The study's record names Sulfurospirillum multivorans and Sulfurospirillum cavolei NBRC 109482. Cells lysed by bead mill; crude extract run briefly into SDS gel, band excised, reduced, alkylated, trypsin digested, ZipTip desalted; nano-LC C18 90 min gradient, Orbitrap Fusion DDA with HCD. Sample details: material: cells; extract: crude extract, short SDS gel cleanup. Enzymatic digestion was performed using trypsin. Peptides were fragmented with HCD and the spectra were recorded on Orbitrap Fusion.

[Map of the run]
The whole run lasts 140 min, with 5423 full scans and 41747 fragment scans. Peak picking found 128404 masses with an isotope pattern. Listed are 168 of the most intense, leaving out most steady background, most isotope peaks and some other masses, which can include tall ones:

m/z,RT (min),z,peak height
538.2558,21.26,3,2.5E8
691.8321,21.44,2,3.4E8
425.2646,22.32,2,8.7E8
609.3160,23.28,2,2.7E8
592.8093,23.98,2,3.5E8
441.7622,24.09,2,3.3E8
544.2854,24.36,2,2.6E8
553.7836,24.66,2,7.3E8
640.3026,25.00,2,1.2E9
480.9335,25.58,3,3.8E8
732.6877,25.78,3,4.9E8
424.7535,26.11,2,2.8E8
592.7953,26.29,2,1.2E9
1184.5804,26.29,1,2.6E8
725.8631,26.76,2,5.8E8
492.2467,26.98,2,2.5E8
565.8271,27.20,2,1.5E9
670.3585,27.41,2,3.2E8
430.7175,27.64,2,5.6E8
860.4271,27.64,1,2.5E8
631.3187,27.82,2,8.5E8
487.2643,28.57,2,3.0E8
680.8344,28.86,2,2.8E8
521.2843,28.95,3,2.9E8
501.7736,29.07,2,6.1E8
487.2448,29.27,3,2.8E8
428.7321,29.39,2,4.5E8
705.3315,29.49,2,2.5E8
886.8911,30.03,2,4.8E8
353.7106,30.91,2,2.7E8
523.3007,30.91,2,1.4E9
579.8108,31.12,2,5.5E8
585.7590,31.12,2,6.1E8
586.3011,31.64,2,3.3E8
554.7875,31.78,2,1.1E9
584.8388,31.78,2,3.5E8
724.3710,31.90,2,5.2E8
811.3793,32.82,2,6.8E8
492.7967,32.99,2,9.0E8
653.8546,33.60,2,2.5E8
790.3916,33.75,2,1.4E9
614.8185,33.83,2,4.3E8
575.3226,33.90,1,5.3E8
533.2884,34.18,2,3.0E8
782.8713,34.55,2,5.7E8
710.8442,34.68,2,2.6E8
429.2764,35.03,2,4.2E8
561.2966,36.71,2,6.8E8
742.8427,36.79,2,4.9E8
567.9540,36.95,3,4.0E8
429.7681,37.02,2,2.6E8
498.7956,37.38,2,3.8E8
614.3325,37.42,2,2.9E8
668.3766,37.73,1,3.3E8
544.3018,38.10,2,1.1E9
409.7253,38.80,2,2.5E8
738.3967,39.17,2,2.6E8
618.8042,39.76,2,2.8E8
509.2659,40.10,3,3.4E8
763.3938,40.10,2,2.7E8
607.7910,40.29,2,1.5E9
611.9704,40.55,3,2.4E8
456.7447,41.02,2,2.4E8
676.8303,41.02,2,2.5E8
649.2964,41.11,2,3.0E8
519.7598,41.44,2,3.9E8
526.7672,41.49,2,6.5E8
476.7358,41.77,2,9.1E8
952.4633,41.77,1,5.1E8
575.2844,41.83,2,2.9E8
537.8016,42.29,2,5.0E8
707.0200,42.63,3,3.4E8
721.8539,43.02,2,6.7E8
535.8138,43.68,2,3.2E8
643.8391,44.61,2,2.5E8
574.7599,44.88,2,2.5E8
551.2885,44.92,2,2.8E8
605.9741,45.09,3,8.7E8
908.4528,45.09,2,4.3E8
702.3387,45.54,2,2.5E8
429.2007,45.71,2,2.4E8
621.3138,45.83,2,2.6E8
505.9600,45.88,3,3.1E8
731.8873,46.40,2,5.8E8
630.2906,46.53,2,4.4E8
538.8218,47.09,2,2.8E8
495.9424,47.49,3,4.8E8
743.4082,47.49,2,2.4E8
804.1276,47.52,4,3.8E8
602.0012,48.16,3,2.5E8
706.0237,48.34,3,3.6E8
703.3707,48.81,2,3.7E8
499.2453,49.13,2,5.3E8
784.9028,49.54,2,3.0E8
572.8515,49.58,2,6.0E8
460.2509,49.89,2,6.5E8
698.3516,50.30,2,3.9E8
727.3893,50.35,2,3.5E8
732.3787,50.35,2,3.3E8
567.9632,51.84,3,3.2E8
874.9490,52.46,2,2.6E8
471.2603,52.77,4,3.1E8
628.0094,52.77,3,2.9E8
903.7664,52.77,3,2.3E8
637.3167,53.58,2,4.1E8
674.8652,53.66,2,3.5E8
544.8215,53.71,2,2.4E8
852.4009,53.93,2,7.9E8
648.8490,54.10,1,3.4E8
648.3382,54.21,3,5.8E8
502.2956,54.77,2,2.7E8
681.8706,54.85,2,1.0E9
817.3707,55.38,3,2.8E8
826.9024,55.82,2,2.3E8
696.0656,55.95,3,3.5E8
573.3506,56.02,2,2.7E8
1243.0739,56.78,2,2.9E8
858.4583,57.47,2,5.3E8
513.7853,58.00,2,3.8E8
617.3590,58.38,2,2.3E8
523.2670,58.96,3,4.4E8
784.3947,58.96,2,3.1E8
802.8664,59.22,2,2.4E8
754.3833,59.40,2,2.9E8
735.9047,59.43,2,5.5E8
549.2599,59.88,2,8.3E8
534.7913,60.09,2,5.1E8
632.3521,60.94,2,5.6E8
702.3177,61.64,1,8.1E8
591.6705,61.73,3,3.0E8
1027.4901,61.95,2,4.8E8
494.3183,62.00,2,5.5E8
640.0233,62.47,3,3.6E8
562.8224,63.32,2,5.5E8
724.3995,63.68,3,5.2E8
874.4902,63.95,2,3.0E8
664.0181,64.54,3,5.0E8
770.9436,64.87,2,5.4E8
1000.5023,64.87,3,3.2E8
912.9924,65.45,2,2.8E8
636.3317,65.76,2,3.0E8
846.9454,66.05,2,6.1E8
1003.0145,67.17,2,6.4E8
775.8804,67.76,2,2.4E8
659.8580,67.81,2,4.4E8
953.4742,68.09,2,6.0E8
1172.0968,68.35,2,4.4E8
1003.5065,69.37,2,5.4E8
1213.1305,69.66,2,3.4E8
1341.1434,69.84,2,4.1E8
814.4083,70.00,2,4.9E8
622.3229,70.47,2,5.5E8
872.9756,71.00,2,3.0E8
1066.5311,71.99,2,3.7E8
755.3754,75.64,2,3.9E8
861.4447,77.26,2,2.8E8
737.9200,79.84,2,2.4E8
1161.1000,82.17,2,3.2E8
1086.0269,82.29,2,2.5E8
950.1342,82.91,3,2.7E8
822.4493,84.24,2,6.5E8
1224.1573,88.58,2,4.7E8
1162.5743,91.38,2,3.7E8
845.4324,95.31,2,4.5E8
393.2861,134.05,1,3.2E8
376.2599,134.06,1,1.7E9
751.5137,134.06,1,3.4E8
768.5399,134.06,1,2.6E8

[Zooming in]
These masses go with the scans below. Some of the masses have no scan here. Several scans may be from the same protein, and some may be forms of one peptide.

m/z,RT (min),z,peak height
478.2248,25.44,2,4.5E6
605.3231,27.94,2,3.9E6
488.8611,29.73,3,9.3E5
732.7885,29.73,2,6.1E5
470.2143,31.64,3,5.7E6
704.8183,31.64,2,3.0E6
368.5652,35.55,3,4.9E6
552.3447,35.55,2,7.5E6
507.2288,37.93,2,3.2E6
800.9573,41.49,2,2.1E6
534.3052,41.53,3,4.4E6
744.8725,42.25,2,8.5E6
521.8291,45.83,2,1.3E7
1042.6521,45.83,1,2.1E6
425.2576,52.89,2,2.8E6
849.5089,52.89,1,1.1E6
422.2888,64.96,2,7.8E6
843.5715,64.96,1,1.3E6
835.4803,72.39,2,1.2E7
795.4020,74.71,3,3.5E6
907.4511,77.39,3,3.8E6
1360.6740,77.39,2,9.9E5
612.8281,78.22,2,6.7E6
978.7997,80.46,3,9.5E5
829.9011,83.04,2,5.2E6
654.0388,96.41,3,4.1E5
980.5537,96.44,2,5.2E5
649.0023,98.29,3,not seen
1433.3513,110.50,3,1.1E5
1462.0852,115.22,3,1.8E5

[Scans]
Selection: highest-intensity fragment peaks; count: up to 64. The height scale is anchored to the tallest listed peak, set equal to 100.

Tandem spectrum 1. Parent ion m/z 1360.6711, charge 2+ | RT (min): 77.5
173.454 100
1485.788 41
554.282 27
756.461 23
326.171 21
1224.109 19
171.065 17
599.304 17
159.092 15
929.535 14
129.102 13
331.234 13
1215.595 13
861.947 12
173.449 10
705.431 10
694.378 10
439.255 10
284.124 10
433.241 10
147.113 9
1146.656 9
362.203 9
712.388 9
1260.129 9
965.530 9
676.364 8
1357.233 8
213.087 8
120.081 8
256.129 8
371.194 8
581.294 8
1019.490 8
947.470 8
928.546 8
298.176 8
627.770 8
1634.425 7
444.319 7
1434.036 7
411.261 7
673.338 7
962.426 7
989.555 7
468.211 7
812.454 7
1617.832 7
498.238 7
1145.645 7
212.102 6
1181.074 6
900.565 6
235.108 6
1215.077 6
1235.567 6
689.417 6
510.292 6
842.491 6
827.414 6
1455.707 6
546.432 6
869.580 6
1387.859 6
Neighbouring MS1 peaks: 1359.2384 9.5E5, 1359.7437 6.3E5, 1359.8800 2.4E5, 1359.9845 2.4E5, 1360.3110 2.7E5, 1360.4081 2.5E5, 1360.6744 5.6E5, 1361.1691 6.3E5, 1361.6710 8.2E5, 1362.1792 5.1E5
Proposed peptides:
1. TTAPDLIDYNMPENGVFHNFILAK, probability 99%
Protein: UbiD family protein (SMUL_1901, A0AA86AM25)
Ions assigned: 147.113 y1 | 331.234 y3 | 444.319 y4 | 705.431 y6 | 842.491 y7 | 989.555 y8 | 1145.645 y10 | 1485.788 y13 | 947.470 y16^2+ | 1224.109 y21^2+ | 371.194 b4 | 599.304 b6 | 712.388 b7 | 827.414 b8 | 1235.567 b11 | 129.102 y1-18 | 1215.595 y21-17^2+ | 256.129 b3-18 | 468.211 b5-18 | 581.294 b6-18 | 694.378 b7-18 | 284.124 internal-APD | 326.171 internal-PDL | 439.255 internal-PDLI | 554.282 internal-PDLID | 120.081 imm(F) | 1146.656 y10 isotope

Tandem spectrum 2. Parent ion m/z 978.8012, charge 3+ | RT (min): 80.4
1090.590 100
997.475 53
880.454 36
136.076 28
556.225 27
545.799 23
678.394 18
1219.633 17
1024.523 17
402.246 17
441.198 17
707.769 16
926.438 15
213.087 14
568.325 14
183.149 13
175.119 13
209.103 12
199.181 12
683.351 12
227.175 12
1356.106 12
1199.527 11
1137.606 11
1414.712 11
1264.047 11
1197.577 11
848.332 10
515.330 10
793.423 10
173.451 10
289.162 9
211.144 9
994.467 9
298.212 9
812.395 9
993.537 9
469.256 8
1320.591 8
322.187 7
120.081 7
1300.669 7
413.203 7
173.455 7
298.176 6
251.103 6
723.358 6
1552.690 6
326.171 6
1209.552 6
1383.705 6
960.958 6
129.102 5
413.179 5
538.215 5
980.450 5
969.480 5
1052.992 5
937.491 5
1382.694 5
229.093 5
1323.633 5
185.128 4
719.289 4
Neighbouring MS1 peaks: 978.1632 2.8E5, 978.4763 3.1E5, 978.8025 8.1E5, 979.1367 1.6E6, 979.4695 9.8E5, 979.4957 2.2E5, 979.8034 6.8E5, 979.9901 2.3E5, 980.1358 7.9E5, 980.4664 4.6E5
Proposed peptides:
1. HAIFVDENAPDLDDYEPLSDYILNR, probability 99%
Protein: UbiD family protein (SMUL_1901, A0AA86AM25)
Ions assigned: 175.119 y1 | 289.162 y2 | 402.246 y3 | 515.330 y4 | 678.394 y5 | 793.423 y6 | 880.454 y7 | 993.537 y8 | 1090.590 y9 | 545.799 y9^2+ | 1219.633 y10 | 1382.694 y11 | 209.103 b2 | 322.187 b3 | 469.256 b4 | 568.325 b5 | 683.351 b6 | 812.395 b7 | 926.438 b8 | 997.475 b9 | 1209.552 b11 | 1552.690 b14 | 1052.992 y18-18^2+ | 980.450 b9-17 | 969.480 a9 | 183.149 internal-PL-28 | 185.128 internal-AI | 199.181 internal-IL-28 | 211.144 internal-PL | 213.087 internal-PD | 227.175 internal-IL | 298.176 internal-PLS | 326.171 internal-PDL | 413.203 internal-PLSD | 441.198 internal-PDLD | 556.225 internal-PDLDD | 719.289 internal-PDLDDY | 120.081 imm(F) | 136.076 imm(Y) | 1383.705 y11 isotope
Further peaks fit a co-eluting peptide: NNTTLNYISTLYQAWR (2+), giving 229.093 b2 | 723.358 y5 | 937.491 y7 | 1024.523 y8 | 1137.606 y9 | 1300.669 y10 | 1414.712 y11

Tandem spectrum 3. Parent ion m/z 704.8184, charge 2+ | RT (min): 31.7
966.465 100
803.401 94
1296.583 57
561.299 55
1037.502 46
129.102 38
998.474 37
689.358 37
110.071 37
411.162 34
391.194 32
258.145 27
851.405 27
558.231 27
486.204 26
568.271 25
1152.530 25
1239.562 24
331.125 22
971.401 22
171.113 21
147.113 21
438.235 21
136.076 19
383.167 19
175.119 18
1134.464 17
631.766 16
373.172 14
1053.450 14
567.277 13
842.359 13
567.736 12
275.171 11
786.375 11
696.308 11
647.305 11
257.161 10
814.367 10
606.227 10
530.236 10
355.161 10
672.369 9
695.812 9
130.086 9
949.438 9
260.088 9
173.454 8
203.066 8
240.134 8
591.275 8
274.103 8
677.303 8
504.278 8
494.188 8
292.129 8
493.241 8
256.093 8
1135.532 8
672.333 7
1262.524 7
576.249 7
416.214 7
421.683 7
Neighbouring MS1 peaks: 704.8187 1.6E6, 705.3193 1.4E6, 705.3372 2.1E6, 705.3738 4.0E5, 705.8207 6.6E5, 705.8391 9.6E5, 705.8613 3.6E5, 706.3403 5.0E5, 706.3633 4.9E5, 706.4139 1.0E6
Proposed peptides:
1. DSAHFFHEYQK, probability 99%
Protein: UbiD family protein (SMUL_1901, A0AA86AM25)
Ions assigned: 147.113 y1 | 275.171 y2 | 438.235 y3 | 567.277 y4 | 851.405 y6 | 998.474 y7 | 1135.532 y8 | 568.271 y8^2+ | 647.305 y10^2+ | 203.066 b2 | 274.103 b3 | 411.162 b4 | 558.231 b5 | 842.359 b7 | 421.683 b7^2+ | 971.401 b8 | 486.204 b8^2+ | 1134.464 b9 | 567.736 b9^2+ | 1262.524 b10 | 631.766 b10^2+ | 129.102 y1-18 | 130.086 y1-17 | 257.161 y2-18 | 258.145 y2-17 | 256.093 b3-18 | 383.167 a4 | 530.236 a5 | 814.367 a7 | 695.812 p-18^2+ | 696.308 p-17^2+ | 110.071 imm(H) | 136.076 imm(Y)

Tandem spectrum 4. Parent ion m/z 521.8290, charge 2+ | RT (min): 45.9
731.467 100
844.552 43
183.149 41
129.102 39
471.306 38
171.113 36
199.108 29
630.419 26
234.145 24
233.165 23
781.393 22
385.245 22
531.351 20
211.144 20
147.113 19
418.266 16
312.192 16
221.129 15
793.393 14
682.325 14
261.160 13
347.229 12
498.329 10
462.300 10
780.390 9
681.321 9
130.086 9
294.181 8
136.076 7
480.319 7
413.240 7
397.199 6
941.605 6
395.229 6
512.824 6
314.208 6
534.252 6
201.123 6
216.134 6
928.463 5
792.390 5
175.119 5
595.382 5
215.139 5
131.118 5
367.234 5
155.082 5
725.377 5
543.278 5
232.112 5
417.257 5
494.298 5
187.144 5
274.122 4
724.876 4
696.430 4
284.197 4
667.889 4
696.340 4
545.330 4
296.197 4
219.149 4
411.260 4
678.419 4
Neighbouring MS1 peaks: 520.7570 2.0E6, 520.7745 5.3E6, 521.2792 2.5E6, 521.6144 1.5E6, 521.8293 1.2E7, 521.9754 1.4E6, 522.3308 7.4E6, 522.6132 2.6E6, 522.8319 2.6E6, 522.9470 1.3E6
Proposed peptides:
1. TPITVIAISK, probability 99%
Protein: UbiD family protein (SMUL_1901, A0AA86AM25)
Ions assigned: 147.113 y1 | 234.145 y2 | 347.229 y3 | 418.266 y4 | 531.351 y5 | 630.419 y6 | 731.467 y7 | 844.552 y8 | 941.605 y9 | 471.306 y9^2+ | 199.108 b2 | 312.192 b3 | 413.240 b4 | 696.430 b7 | 129.102 y1-18 | 130.086 y1-17 | 216.134 y2-18 | 462.300 y9-18^2+ | 294.181 b3-18 | 395.229 b4-18 | 494.298 b5-18 | 678.419 b7-18 | 171.113 a2 | 284.197 a3 | 385.245 a4 | 512.824 p-18^2+ | 183.149 internal-PI-28 | 187.144 internal-IT-28 | 201.123 internal-TV | 211.144 internal-PI | 215.139 internal-IT | 296.197 internal-ITV-18 | 314.208 internal-ITV | 411.260 internal-PITV | 595.382 internal-PITVIA

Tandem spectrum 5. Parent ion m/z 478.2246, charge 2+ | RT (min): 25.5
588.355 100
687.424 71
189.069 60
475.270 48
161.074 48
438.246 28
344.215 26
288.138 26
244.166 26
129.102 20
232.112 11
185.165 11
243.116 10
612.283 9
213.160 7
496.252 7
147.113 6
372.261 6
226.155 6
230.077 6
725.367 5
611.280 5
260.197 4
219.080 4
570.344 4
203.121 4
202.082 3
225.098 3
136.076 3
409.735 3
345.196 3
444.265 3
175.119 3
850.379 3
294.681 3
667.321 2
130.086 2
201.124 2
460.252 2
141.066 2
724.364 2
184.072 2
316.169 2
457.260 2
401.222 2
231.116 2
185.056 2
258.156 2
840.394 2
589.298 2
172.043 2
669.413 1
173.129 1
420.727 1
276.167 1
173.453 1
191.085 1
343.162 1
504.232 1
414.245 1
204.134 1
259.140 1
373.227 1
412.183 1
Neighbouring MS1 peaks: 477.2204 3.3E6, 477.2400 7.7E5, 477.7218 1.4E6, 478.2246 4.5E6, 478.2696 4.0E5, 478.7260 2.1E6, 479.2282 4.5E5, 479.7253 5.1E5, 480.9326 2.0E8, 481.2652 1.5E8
Proposed peptides:
1. NDLDGYTR selected as M+2, probability 75%
Protein: UbiD family protein (SMUL_1901, A0AA86AM25), if the peptide is right
Ions assigned: 175.119 y1 | 276.167 y2 | 496.252 y4 | 611.280 y5 | 724.364 y6 | 230.077 b2 | 343.162 b3 | 258.156 y2-18 | 259.140 y2-17 | 202.082 a2 | 136.076 imm(Y) | 612.283 y5 isotope | 725.367 y6 isotope

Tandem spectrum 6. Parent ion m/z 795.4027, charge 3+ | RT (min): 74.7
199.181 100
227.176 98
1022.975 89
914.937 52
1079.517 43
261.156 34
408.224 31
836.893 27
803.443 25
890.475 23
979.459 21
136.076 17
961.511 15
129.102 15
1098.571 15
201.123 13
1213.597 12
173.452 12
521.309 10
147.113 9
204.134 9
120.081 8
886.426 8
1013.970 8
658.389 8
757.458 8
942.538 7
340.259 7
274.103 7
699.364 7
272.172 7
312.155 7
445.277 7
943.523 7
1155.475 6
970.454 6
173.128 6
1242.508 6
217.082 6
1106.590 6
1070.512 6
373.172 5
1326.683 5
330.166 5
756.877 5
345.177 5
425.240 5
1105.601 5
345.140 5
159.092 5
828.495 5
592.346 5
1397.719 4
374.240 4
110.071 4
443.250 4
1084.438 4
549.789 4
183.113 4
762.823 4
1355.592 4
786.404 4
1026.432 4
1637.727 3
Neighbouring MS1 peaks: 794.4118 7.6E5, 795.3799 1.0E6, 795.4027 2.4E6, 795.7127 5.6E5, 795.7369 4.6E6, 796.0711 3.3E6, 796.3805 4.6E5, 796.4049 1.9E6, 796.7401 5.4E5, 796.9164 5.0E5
Proposed peptides:
1. LLISEGVC[+57.0215]DALDHASPNALFGGK, probability 99%
Protein: UbiD family protein (SMUL_1901, A0AA86AM25)
Ions assigned: 147.113 y1 | 204.134 y2 | 261.156 y3 | 408.224 y4 | 521.309 y5 | 592.346 y6 | 803.443 y8 | 890.475 y9 | 961.511 y10 | 1098.571 y11 | 549.789 y11^2+ | 1213.597 y12 | 1326.683 y13 | 1397.719 y14 | 699.364 y14^2+ | 756.877 y15^2+ | 836.893 y16^2+ | 886.426 y17^2+ | 914.937 y18^2+ | 979.459 y19^2+ | 1022.975 y20^2+ | 1079.517 y21^2+ | 227.176 b2 | 340.259 b3 | 129.102 y1-18 | 970.454 y19-18^2+ | 1013.970 y20-18^2+ | 1070.512 y21-18^2+ | 199.181 a2 | 173.128 internal-IS-28 | 183.113 internal-IS-18 | 201.123 internal-IS | 217.082 internal-SE | 274.103 internal-SEG | 312.155 internal-ISE-18 | 330.166 internal-ISE | 373.172 internal-SEGV | 443.250 internal-LISE | 110.071 imm(H) | 120.081 imm(F)

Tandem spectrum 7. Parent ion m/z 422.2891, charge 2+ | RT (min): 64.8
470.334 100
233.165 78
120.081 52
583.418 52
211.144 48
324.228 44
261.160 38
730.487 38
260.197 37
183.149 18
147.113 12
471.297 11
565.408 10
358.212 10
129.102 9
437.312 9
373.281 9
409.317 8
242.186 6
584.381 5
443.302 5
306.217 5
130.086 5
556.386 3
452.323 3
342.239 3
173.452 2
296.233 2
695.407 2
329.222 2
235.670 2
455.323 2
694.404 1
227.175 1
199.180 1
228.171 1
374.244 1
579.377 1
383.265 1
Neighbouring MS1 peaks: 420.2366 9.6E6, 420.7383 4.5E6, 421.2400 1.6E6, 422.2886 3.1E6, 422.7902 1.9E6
Proposed peptides:
1. IFLPLLK, probability 99%
Protein: UbiD family protein (SMUL_1901, A0AA86AM25)
Ions assigned: 147.113 y1 | 260.197 y2 | 373.281 y3 | 470.334 y4 | 235.670 y4^2+ | 583.418 y5 | 730.487 y6 | 261.160 b2 | 374.244 b3 | 471.297 b4 | 584.381 b5 | 129.102 y1-18 | 130.086 y1-17 | 242.186 y2-18 | 452.323 y4-18 | 233.165 a2 | 443.302 a4 | 556.386 a5 | 183.149 internal-LP-28 | 199.180 internal-LL-28 | 211.144 internal-LP | 227.175 internal-LL | 324.228 internal-LPL | 358.212 internal-FLP | 437.312 internal-LPLL | 120.081 imm(F)

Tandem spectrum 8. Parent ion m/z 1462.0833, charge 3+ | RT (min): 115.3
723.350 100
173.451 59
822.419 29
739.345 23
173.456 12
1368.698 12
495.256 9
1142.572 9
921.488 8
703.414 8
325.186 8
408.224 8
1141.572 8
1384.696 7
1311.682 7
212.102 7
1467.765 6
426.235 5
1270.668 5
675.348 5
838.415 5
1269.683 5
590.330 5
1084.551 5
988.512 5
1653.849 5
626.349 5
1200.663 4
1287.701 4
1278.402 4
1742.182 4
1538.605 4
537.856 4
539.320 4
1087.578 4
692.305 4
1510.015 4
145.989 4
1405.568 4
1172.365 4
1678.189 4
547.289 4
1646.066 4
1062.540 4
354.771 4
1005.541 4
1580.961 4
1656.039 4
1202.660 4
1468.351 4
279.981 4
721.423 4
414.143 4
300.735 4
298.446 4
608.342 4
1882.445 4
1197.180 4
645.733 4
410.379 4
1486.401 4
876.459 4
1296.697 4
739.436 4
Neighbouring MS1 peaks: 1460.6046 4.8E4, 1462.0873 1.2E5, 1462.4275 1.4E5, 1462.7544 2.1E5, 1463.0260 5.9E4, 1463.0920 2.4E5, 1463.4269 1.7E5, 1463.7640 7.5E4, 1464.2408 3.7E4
Proposed peptides: none found

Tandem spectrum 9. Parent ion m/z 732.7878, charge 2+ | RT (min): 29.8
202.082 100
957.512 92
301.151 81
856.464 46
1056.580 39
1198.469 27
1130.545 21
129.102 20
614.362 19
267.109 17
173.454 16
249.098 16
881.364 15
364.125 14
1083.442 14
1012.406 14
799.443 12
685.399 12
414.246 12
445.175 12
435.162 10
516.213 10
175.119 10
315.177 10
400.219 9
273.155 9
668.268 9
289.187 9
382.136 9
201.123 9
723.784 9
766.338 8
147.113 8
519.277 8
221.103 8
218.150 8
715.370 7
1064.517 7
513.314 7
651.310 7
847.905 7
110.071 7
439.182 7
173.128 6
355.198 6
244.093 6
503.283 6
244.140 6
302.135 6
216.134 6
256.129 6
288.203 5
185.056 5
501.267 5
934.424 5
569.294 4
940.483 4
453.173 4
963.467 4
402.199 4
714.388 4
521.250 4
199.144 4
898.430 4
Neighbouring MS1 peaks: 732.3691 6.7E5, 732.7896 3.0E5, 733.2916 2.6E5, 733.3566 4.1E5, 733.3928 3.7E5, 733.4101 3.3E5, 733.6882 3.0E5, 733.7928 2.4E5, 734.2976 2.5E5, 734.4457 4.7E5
Proposed peptides:
1. EHDAMDDEEFAR, probability 99%
Protein: Integrase-recombinase protein, XerDC family (SMUL_1860, A0AA86ALN2)
Ions assigned: 175.119 y1 | 651.310 y5 | 766.338 y6 | 881.364 y7 | 1012.406 y8 | 1083.442 y9 | 1198.469 y10 | 668.268 y11^2+ | 267.109 b2 | 382.136 b3 | 453.173 b4 | 249.098 b2-18 | 364.125 b3-18 | 435.162 b4-18 | 723.784 p-18^2+ | 110.071 imm(H)

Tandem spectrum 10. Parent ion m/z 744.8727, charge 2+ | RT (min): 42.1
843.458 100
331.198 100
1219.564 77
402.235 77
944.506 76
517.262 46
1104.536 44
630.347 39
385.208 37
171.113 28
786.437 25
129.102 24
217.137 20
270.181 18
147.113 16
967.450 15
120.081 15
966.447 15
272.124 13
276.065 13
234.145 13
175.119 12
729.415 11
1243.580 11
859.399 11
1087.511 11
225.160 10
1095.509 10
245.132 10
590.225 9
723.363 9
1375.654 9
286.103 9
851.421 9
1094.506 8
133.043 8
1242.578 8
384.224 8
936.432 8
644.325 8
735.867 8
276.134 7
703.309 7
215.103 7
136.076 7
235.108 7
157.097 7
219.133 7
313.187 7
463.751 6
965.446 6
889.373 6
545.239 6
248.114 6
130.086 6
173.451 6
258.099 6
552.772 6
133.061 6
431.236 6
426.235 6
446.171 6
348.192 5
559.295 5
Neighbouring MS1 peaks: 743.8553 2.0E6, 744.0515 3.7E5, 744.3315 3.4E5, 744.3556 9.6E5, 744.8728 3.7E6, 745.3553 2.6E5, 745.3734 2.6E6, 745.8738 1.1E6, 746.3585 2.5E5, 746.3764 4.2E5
Proposed peptides:
1. LGVDC[+57.0215]TGGVIDAPSK, probability 99%
Protein: UbiD family protein (SMUL_1901, A0AA86AM25)
Ions assigned: 147.113 y1 | 234.145 y2 | 331.198 y3 | 402.235 y4 | 517.262 y5 | 630.347 y6 | 729.415 y7 | 786.437 y8 | 843.458 y9 | 944.506 y10 | 1104.536 y11 | 552.772 y11^2+ | 1219.564 y12 | 1375.654 y14 | 171.113 b2 | 270.181 b3 | 385.208 b4 | 545.239 b5 | 703.309 b7 | 859.399 b9 | 1087.511 b11 | 129.102 y1-18 | 130.086 y1-17 | 313.187 y3-18 | 384.224 y4-18 | 463.751 y10-18^2+ | 735.867 p-18^2+ | 157.097 internal-GV | 215.103 internal-VD | 272.124 internal-GVD | 276.065 internal-DC[+57.0215] | 133.043 imm(C(cam))

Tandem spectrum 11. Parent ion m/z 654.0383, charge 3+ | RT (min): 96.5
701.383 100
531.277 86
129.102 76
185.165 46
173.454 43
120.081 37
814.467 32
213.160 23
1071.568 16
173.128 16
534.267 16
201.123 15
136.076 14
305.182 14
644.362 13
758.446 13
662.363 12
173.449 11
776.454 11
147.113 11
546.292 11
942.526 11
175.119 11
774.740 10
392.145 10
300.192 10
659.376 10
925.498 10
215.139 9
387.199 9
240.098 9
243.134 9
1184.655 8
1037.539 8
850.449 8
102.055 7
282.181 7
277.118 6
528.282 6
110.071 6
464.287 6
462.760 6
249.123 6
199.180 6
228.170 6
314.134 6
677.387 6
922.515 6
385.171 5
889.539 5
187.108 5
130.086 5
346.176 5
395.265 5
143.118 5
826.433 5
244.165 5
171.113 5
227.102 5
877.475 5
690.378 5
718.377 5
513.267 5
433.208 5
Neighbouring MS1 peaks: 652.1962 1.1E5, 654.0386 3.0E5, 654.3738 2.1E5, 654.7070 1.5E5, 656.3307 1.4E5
Proposed peptides:
1. IVSLYSLLEQIGLPESAK, probability 99%
Protein: 4Fe4S cluster binding protein (SMUL_0904, A0AA86AK41)
Ions assigned: 147.113 y1 | 305.182 y3 | 531.277 y5 | 644.362 y6 | 701.383 y7 | 814.467 y8 | 942.526 y9 | 1071.568 y10 | 1184.655 y11 | 213.160 b2 | 300.192 b3 | 776.454 b7 | 889.539 b8 | 129.102 y1-18 | 130.086 y1-17 | 201.123 y2-17 | 513.267 y5-18 | 925.498 y9-17 | 462.760 y9-18^2+ | 282.181 b3-18 | 395.265 b4-18 | 758.446 b7-18 | 185.165 a2 | 143.118 internal-IG-28 | 171.113 internal-IG | 187.108 internal-VS | 215.139 internal-LE-28 | 227.102 internal-PE | 243.134 internal-LE | 314.134 internal-PES | 385.171 internal-PESA | 102.055 imm(E) | 136.076 imm(Y)

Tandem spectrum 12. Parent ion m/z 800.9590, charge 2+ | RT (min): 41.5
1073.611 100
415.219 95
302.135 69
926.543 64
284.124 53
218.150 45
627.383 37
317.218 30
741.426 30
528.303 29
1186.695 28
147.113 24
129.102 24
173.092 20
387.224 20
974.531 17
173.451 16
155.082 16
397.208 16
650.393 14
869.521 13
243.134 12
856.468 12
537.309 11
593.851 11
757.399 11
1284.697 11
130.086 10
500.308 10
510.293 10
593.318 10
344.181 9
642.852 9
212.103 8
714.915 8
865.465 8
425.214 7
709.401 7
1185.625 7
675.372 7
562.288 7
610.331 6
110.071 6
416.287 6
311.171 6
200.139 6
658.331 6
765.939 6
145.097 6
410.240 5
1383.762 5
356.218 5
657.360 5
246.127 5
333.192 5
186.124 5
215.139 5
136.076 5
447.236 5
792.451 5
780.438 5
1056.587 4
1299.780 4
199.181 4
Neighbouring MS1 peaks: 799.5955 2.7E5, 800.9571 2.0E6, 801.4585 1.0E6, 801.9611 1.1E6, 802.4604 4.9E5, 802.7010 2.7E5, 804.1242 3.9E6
Proposed peptides:
1. ATELIFGKNPNVVAK, probability 99%
Protein: UbiD family protein (SMUL_1901, A0AA86AM25)
Ions assigned: 147.113 y1 | 218.150 y2 | 317.218 y3 | 416.287 y4 | 627.383 y6 | 741.426 y7 | 869.521 y8 | 926.543 y9 | 1073.611 y10 | 537.309 y10^2+ | 1186.695 y11 | 593.851 y11^2+ | 1299.780 y12 | 650.393 y12^2+ | 714.915 y13^2+ | 173.092 b2 | 302.135 b3 | 415.219 b4 | 528.303 b5 | 675.372 b6 | 974.531 b9 | 1185.625 b11 | 593.318 b11^2+ | 1284.697 b12 | 642.852 b12^2+ | 1383.762 b13 | 129.102 y1-18 | 130.086 y1-17 | 200.139 y2-18 | 1056.587 y10-17 | 155.082 b2-18 | 284.124 b3-18 | 397.208 b4-18 | 510.293 b5-18 | 657.360 b6-18 | 145.097 a2 | 387.224 a4 | 500.308 a5 | 792.451 p-17^2+ | 186.124 internal-GK | 212.103 internal-NP | 215.139 internal-EL-28 | 243.134 internal-EL | 311.171 internal-PNV | 333.192 internal-FGK | 344.181 internal-TEL | 356.218 internal-ELI | 410.240 internal-PNVV | 425.214 internal-NPNV | 447.236 internal-FGKN

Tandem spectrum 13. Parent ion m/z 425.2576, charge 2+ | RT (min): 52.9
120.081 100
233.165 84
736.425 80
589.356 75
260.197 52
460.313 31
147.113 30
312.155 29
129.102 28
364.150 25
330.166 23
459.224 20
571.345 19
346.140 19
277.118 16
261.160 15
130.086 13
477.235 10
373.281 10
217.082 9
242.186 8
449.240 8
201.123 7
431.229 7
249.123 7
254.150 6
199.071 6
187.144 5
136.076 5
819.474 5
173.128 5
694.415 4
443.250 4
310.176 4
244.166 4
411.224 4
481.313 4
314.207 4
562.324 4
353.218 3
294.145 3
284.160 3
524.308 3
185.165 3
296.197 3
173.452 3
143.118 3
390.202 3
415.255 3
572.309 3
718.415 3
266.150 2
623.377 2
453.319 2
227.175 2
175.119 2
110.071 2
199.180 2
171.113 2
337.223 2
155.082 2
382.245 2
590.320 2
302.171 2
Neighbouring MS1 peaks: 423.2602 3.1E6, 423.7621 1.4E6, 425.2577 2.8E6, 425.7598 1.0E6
Proposed peptides:
1. LFESILK, probability 99%
Protein: Diacylglycerol kinase (SMUL_1414, A0AA86DZP2)
Ions assigned: 147.113 y1 | 260.197 y2 | 373.281 y3 | 460.313 y4 | 589.356 y5 | 736.425 y6 | 261.160 b2 | 390.202 b3 | 477.235 b4 | 590.320 b5 | 129.102 y1-18 | 130.086 y1-17 | 242.186 y2-18 | 571.345 y5-18 | 718.415 y6-18 | 459.224 b4-18 | 572.309 b5-18 | 233.165 a2 | 449.240 a4 | 562.324 a5 | 173.128 internal-SI-28 | 199.071 internal-ES-18 | 199.180 internal-IL-28 | 201.123 internal-SI | 217.082 internal-ES | 227.175 internal-IL | 249.123 internal-FE-28 | 277.118 internal-FE | 296.197 internal-SIL-18 | 312.155 internal-ESI-18 | 314.207 internal-SIL | 330.166 internal-ESI | 346.140 internal-FES-18 | 364.150 internal-FES | 443.250 internal-ESIL | 120.081 imm(F)
Further peaks fit a co-eluting peptide: KVPGVVAVLTYK (3+), giving 310.176 y2 | 382.245 b4 | 411.224 y3 | 481.313 b5 | 524.308 y4 | 623.377 y5 | 694.415 y6

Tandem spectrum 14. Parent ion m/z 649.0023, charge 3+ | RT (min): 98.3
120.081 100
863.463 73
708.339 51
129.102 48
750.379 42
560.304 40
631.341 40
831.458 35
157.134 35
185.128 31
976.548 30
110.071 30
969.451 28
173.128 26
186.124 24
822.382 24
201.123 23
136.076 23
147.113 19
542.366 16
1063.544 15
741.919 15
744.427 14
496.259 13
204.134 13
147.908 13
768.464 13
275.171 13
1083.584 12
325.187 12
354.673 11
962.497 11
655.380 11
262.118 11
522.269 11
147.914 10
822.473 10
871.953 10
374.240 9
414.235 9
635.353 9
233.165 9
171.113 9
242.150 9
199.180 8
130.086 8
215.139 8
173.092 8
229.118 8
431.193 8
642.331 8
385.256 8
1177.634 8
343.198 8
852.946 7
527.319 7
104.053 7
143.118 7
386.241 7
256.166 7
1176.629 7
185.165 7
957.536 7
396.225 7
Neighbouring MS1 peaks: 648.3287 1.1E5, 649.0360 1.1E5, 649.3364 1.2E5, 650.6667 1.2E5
Proposed peptides:
1. N[+0.9840]GVHLLDLIFNPDFAMK, probability 95%
Protein: 4Fe4S cluster binding protein (SMUL_0904, A0AA86AK41)
Ions assigned: 147.113 y1 | 496.259 y4 | 708.339 y6 | 354.673 y6^2+ | 822.382 y7 | 969.451 y8 | 522.269 b5 | 635.353 b6 | 750.379 b7 | 863.463 b8 | 976.548 b9 | 129.102 y1-18 | 130.086 y1-17 | 431.193 internal-PDFA | 104.053 imm(M) | 110.071 imm(H) | 120.081 imm(F)

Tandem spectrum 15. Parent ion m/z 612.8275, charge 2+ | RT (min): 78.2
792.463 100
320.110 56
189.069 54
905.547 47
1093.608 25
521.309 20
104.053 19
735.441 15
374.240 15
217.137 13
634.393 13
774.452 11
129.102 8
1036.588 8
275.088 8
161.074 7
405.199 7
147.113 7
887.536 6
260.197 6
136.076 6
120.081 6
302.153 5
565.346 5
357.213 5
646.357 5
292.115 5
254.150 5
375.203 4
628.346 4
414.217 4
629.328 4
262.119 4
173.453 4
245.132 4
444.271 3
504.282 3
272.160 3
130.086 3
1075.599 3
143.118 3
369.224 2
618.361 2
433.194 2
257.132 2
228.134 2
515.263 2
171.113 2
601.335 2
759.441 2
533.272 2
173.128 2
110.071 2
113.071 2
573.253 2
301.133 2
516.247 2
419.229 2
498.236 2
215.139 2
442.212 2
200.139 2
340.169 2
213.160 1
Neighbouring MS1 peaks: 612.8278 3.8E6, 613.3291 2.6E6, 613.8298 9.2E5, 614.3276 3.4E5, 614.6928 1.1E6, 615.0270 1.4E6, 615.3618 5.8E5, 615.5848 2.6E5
Proposed peptides:
1. MGMLGTLFNLK, probability 99%
Protein: UbiD family protein (SMUL_1901, A0AA86AM25)
Ions assigned: 147.113 y1 | 260.197 y2 | 374.240 y3 | 521.309 y4 | 634.393 y5 | 735.441 y6 | 792.463 y7 | 905.547 y8 | 1036.588 y9 | 1093.608 y10 | 189.069 b2 | 320.110 b3 | 433.194 b4 | 129.102 y1-18 | 130.086 y1-17 | 357.213 y3-17 | 504.282 y4-17 | 774.452 y7-18 | 887.536 y8-18 | 444.271 y8-18^2+ | 1075.599 y10-18 | 573.253 b6-18 | 161.074 a2 | 292.115 a3 | 405.199 a4 | 143.118 internal-LG-28 | 171.113 internal-LG | 200.139 internal-NL-28 | 215.139 internal-TL | 217.137 internal-ML-28 | 228.134 internal-NL | 245.132 internal-ML | 254.150 internal-LGT-18 | 262.119 internal-FN | 272.160 internal-LGT | 302.153 internal-GML | 375.203 internal-LFN | 419.229 internal-GTLF | 104.053 imm(M) | 120.081 imm(F)

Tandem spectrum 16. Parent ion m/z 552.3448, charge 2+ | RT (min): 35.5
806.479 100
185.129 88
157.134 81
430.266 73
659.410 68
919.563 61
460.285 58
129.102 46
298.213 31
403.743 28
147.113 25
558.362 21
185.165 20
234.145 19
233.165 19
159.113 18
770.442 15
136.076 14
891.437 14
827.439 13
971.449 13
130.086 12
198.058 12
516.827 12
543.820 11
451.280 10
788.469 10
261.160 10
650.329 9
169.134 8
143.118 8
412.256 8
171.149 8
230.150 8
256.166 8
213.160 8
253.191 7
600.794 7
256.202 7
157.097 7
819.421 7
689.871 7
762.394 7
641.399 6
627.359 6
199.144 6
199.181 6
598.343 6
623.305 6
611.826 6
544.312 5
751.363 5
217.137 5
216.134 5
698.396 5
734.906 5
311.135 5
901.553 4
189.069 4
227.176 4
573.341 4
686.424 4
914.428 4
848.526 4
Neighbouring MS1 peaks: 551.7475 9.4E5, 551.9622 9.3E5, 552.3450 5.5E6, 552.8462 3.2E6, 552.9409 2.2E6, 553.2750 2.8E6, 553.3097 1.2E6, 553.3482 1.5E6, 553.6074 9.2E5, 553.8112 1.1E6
Proposed peptides:
1. ALLFTKPVSK, probability 99%
Protein: UbiD family protein (SMUL_1901, A0AA86AM25)
Ions assigned: 147.113 y1 | 234.145 y2 | 430.266 y4 | 558.362 y5 | 659.410 y6 | 806.479 y7 | 403.743 y7^2+ | 919.563 y8 | 460.285 y8^2+ | 516.827 y9^2+ | 185.129 b2 | 298.213 b3 | 129.102 y1-18 | 130.086 y1-17 | 216.134 y2-18 | 412.256 y4-18 | 641.399 y6-18 | 788.469 y7-18 | 901.553 y8-18 | 451.280 y8-18^2+ | 157.134 a2 | 199.181 internal-LL-28 | 227.176 internal-LL | 230.150 internal-TK | 233.165 internal-LF-28 | 261.160 internal-LF

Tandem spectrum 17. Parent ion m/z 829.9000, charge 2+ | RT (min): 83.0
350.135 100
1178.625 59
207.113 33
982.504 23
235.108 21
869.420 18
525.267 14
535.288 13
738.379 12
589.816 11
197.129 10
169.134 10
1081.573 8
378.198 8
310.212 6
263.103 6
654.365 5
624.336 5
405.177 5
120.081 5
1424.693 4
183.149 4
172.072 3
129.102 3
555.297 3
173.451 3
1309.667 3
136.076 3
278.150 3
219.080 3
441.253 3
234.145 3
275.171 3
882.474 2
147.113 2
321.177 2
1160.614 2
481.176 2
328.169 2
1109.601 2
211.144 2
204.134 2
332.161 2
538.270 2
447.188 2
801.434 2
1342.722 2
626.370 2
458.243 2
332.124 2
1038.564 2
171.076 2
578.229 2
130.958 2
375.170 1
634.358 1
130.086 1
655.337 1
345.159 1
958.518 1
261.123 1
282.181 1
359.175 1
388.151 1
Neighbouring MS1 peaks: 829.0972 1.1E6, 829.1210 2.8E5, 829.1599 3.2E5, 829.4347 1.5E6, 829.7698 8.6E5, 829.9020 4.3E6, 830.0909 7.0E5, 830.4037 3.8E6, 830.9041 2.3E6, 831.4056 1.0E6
Proposed peptides:
1. SFDMPVLMNVFGSSK, probability 99%
Protein: UbiD family protein (SMUL_1901, A0AA86AM25)
Ions assigned: 147.113 y1 | 234.145 y2 | 321.177 y3 | 378.198 y4 | 525.267 y5 | 624.336 y6 | 738.379 y7 | 869.420 y8 | 982.504 y9 | 1081.573 y10 | 1178.625 y11 | 589.816 y11^2+ | 1309.667 y12 | 655.337 y12^2+ | 1424.693 y13 | 235.108 b2 | 350.135 b3 | 481.176 b4 | 578.229 b5 | 129.102 y1-18 | 130.086 y1-17 | 1160.614 y11-18 | 332.124 b3-18 | 207.113 a2 | 169.134 internal-PV-28 | 197.129 internal-PV | 263.103 internal-FD | 310.212 internal-PVL | 328.169 internal-MPV | 345.159 internal-MNV | 359.175 internal-LMN | 441.253 internal-MPVL | 458.243 internal-VLMN | 555.297 internal-PVLMN | 654.365 internal-PVLMNV | 120.081 imm(F)

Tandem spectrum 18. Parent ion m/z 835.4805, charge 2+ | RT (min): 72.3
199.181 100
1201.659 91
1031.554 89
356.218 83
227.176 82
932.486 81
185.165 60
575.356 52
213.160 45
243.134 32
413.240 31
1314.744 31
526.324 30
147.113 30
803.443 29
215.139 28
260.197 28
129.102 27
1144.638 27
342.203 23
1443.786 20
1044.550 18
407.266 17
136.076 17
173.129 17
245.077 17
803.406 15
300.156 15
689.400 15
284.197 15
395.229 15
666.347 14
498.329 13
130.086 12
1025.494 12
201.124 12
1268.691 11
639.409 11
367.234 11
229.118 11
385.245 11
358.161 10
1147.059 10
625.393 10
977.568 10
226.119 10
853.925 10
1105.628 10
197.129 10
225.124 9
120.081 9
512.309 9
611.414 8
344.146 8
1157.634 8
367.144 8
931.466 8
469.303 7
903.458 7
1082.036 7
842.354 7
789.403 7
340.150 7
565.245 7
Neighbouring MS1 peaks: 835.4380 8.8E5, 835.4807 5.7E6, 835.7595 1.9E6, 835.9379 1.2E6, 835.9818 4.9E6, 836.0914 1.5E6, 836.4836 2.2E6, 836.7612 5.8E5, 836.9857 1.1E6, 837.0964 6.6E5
Proposed peptides:
1. LIELGLVENNPAFLK, probability 99%
Protein: UbiD family protein (SMUL_1901, A0AA86AM25)
Ions assigned: 147.113 y1 | 260.197 y2 | 407.266 y3 | 575.356 y5 | 689.400 y6 | 803.443 y7 | 932.486 y8 | 1031.554 y9 | 1144.638 y10 | 1201.659 y11 | 1314.744 y12 | 1443.786 y13 | 227.176 b2 | 356.218 b3 | 469.303 b4 | 526.324 b5 | 639.409 b6 | 129.102 y1-18 | 130.086 y1-17 | 199.181 a2 | 498.329 a5 | 611.414 a6 | 201.124 internal-VE-28 | 215.139 internal-IE-28 | 225.124 internal-IE-18 | 229.118 internal-VE | 243.134 internal-IE | 284.197 internal-LGL | 300.156 internal-ELG | 413.240 internal-IELG | 120.081 imm(F)
Further peaks fit a co-eluting peptide: VLEIDEVEYEQILQHGGEYLK (3+), giving 213.160 b2 | 342.203 b3 | 666.347 y6 | 803.406 y7 | 931.466 y8 | 1044.550 y9 | 1157.634 y10

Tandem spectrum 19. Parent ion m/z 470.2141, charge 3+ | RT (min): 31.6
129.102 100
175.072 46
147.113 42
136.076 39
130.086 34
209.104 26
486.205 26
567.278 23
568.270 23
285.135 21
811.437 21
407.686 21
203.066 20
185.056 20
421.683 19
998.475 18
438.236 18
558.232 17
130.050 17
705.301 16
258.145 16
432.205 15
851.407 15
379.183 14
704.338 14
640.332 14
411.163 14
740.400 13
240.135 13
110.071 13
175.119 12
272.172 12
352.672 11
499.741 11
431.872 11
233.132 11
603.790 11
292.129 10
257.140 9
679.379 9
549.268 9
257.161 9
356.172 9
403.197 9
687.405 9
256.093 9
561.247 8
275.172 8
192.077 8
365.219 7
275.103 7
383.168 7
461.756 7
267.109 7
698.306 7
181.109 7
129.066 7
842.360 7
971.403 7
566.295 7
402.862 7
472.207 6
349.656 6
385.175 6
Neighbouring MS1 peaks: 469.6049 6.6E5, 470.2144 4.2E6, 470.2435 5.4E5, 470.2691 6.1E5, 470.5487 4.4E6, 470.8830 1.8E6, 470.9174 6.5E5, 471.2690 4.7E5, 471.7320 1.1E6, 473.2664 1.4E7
Same neutral mass as scan 3, at another charge and at about the same time. Shared peaks include that scan's b8^2+, y1, y2, y3, y4, y6, y7 and y8^2+.
Proposed peptides:
1. DSAHFFHEYQK, probability 99%
Protein: UbiD family protein (SMUL_1901, A0AA86AM25)
Ions assigned: 147.113 y1 | 275.172 y2 | 438.236 y3 | 567.278 y4 | 704.338 y5 | 352.672 y5^2+ | 851.407 y6 | 998.475 y7 | 499.741 y7^2+ | 568.270 y8^2+ | 379.183 y8^3+ | 603.790 y9^2+ | 402.862 y9^3+ | 431.872 y10^3+ | 203.066 b2 | 411.163 b4 | 558.232 b5 | 705.301 b6 | 842.360 b7 | 421.683 b7^2+ | 971.403 b8 | 486.205 b8^2+ | 129.102 y1-18 | 130.086 y1-17 | 257.161 y2-18 | 258.145 y2-17 | 549.268 y4-18 | 185.056 b2-18 | 256.093 b3-18 | 175.072 a2 | 383.168 a4 | 181.109 internal-AH-28 | 209.104 internal-AH | 257.140 internal-HF-28 | 267.109 internal-HE | 285.135 internal-HF | 292.129 internal-YQ | 356.172 internal-AHF | 432.205 internal-HFF | 561.247 internal-FFHE | 110.071 imm(H) | 136.076 imm(Y) | 403.197 y9^3+ isotope

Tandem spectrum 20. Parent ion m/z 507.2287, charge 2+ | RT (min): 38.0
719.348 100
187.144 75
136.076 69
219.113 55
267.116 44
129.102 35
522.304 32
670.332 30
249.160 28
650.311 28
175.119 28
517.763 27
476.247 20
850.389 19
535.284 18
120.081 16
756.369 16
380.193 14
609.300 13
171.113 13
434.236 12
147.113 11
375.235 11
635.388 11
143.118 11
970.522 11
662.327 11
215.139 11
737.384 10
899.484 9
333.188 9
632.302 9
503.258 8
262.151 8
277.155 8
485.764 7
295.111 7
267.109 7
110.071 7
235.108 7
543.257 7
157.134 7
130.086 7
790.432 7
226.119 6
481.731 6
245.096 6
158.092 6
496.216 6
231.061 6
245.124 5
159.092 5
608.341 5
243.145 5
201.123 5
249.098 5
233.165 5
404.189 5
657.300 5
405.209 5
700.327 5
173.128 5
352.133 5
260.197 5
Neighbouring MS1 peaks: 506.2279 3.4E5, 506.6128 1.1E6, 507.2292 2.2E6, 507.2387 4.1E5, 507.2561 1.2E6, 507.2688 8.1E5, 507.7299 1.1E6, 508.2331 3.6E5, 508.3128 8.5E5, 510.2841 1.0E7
Proposed peptides:
1. YMGWATER, probability 99%
Protein: UbiD family protein (SMUL_1901, A0AA86AM25)
Ions assigned: 175.119 y1 | 405.209 y3 | 476.247 y4 | 662.327 y5 | 719.348 y6 | 850.389 y7 | 295.111 b2 | 352.133 b3 | 158.092 y1-17 | 267.116 a2 | 136.076 imm(Y) | 159.092 imm(W)

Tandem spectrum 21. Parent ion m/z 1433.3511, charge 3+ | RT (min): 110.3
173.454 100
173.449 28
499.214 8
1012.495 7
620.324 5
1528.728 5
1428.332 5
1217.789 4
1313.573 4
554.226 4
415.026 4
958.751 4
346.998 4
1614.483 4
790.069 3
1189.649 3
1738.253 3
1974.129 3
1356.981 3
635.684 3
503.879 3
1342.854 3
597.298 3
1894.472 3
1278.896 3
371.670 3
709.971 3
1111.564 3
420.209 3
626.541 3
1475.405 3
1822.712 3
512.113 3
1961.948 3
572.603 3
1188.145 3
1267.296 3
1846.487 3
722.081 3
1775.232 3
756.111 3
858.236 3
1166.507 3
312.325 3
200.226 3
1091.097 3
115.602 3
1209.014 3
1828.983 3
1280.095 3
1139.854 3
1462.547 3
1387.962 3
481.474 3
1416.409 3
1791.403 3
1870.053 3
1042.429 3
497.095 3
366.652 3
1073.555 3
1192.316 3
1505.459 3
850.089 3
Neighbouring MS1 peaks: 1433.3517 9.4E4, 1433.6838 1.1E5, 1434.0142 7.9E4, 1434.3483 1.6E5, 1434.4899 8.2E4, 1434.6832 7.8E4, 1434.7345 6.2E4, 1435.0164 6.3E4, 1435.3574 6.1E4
Proposed peptides:
1. VYDEPNLYDFPILTTWSEDGGPFITMGQVYTQSLDGTK, probability 60%
Protein: UbiD family protein (SMUL_1901, A0AA86AM25), if the peptide is right
Ions assigned: 420.209 y4 | 620.324 y6 | 1012.495 y9 | 1111.564 y10 | 1528.728 y14

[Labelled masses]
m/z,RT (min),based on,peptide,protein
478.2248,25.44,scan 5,NDLDGYTR selected as M+2 (uncertain),"UbiD family protein (A0AA86AM25), if the peptide is right"
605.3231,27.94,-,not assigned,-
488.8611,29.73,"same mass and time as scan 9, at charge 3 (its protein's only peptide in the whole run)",EHDAMDDEEFAR,"Integrase-recombinase protein, XerDC family (A0AA86ALN2) (rests on one peptide)"
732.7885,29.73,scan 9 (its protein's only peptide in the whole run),EHDAMDDEEFAR,"Integrase-recombinase protein, XerDC family (A0AA86ALN2) (rests on one peptide)"
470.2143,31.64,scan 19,DSAHFFHEYQK,UbiD family protein (A0AA86AM25)
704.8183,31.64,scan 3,DSAHFFHEYQK,UbiD family protein (A0AA86AM25)
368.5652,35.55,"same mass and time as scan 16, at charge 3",ALLFTKPVSK,UbiD family protein (A0AA86AM25)
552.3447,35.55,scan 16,ALLFTKPVSK,UbiD family protein (A0AA86AM25)
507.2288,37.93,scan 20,YMGWATER,UbiD family protein (A0AA86AM25)
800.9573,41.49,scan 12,ATELIFGKNPNVVAK,UbiD family protein (A0AA86AM25)
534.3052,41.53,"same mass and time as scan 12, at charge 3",ATELIFGKNPNVVAK,UbiD family protein (A0AA86AM25)
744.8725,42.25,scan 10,LGVDC[+57.0215]TGGVIDAPSK,UbiD family protein (A0AA86AM25)
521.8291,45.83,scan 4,TPITVIAISK,UbiD family protein (A0AA86AM25)
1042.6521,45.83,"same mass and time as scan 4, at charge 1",TPITVIAISK,UbiD family protein (A0AA86AM25)
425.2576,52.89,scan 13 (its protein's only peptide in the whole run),LFESILK,Diacylglycerol kinase (A0AA86DZP2) (rests on one peptide)
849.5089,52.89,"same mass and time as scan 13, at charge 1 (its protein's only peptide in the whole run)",LFESILK,Diacylglycerol kinase (A0AA86DZP2) (rests on one peptide)
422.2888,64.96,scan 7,IFLPLLK,UbiD family protein (A0AA86AM25)
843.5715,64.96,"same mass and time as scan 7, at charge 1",IFLPLLK,UbiD family protein (A0AA86AM25)
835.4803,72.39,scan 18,LIELGLVENNPAFLK,UbiD family protein (A0AA86AM25)
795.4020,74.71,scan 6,LLISEGVC[+57.0215]DALDHASPNALFGGK,UbiD family protein (A0AA86AM25)
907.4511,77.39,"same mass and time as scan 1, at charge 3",TTAPDLIDYNMPENGVFHNFILAK,UbiD family protein (A0AA86AM25)
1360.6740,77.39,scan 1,TTAPDLIDYNMPENGVFHNFILAK,UbiD family protein (A0AA86AM25)
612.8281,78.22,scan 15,MGMLGTLFNLK,UbiD family protein (A0AA86AM25)
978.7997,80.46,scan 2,HAIFVDENAPDLDDYEPLSDYILNR,UbiD family protein (A0AA86AM25)
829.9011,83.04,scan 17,SFDMPVLMNVFGSSK,UbiD family protein (A0AA86AM25)
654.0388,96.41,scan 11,IVSLYSLLEQIGLPESAK,4Fe4S cluster binding protein (A0AA86AK41)
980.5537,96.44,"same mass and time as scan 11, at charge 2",IVSLYSLLEQIGLPESAK,4Fe4S cluster binding protein (A0AA86AK41)
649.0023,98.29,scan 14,N[+0.9840]GVHLLDLIFNPDFAMK,4Fe4S cluster binding protein (A0AA86AK41)
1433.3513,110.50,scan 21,VYDEPNLYDFPILTTWSEDGGPFITMGQVYTQSLDGTK (uncertain),"UbiD family protein (A0AA86AM25), if the peptide is right"
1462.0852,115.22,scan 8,not assigned,-

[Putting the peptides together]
- Scans 1, 2, 3, 4, 6, 7, 10, 12, 15, 16, 17, 18, 19 and 20: 13 peptides of UbiD family protein (SMUL_1901, A0AA86AM25). These scans cover residues 42-51, 56-85, 103-113, 192-202, 323-361, 388-412, 418-455, 486-495 and 584-598 of its 602 residues. Scans 5 and 21 may belong here too.
- Scans 11 and 14: 2 peptides of 4Fe4S cluster binding protein (SMUL_0904, A0AA86AK41). These scans cover residues 191-208 and 306-322 of its 352 residues.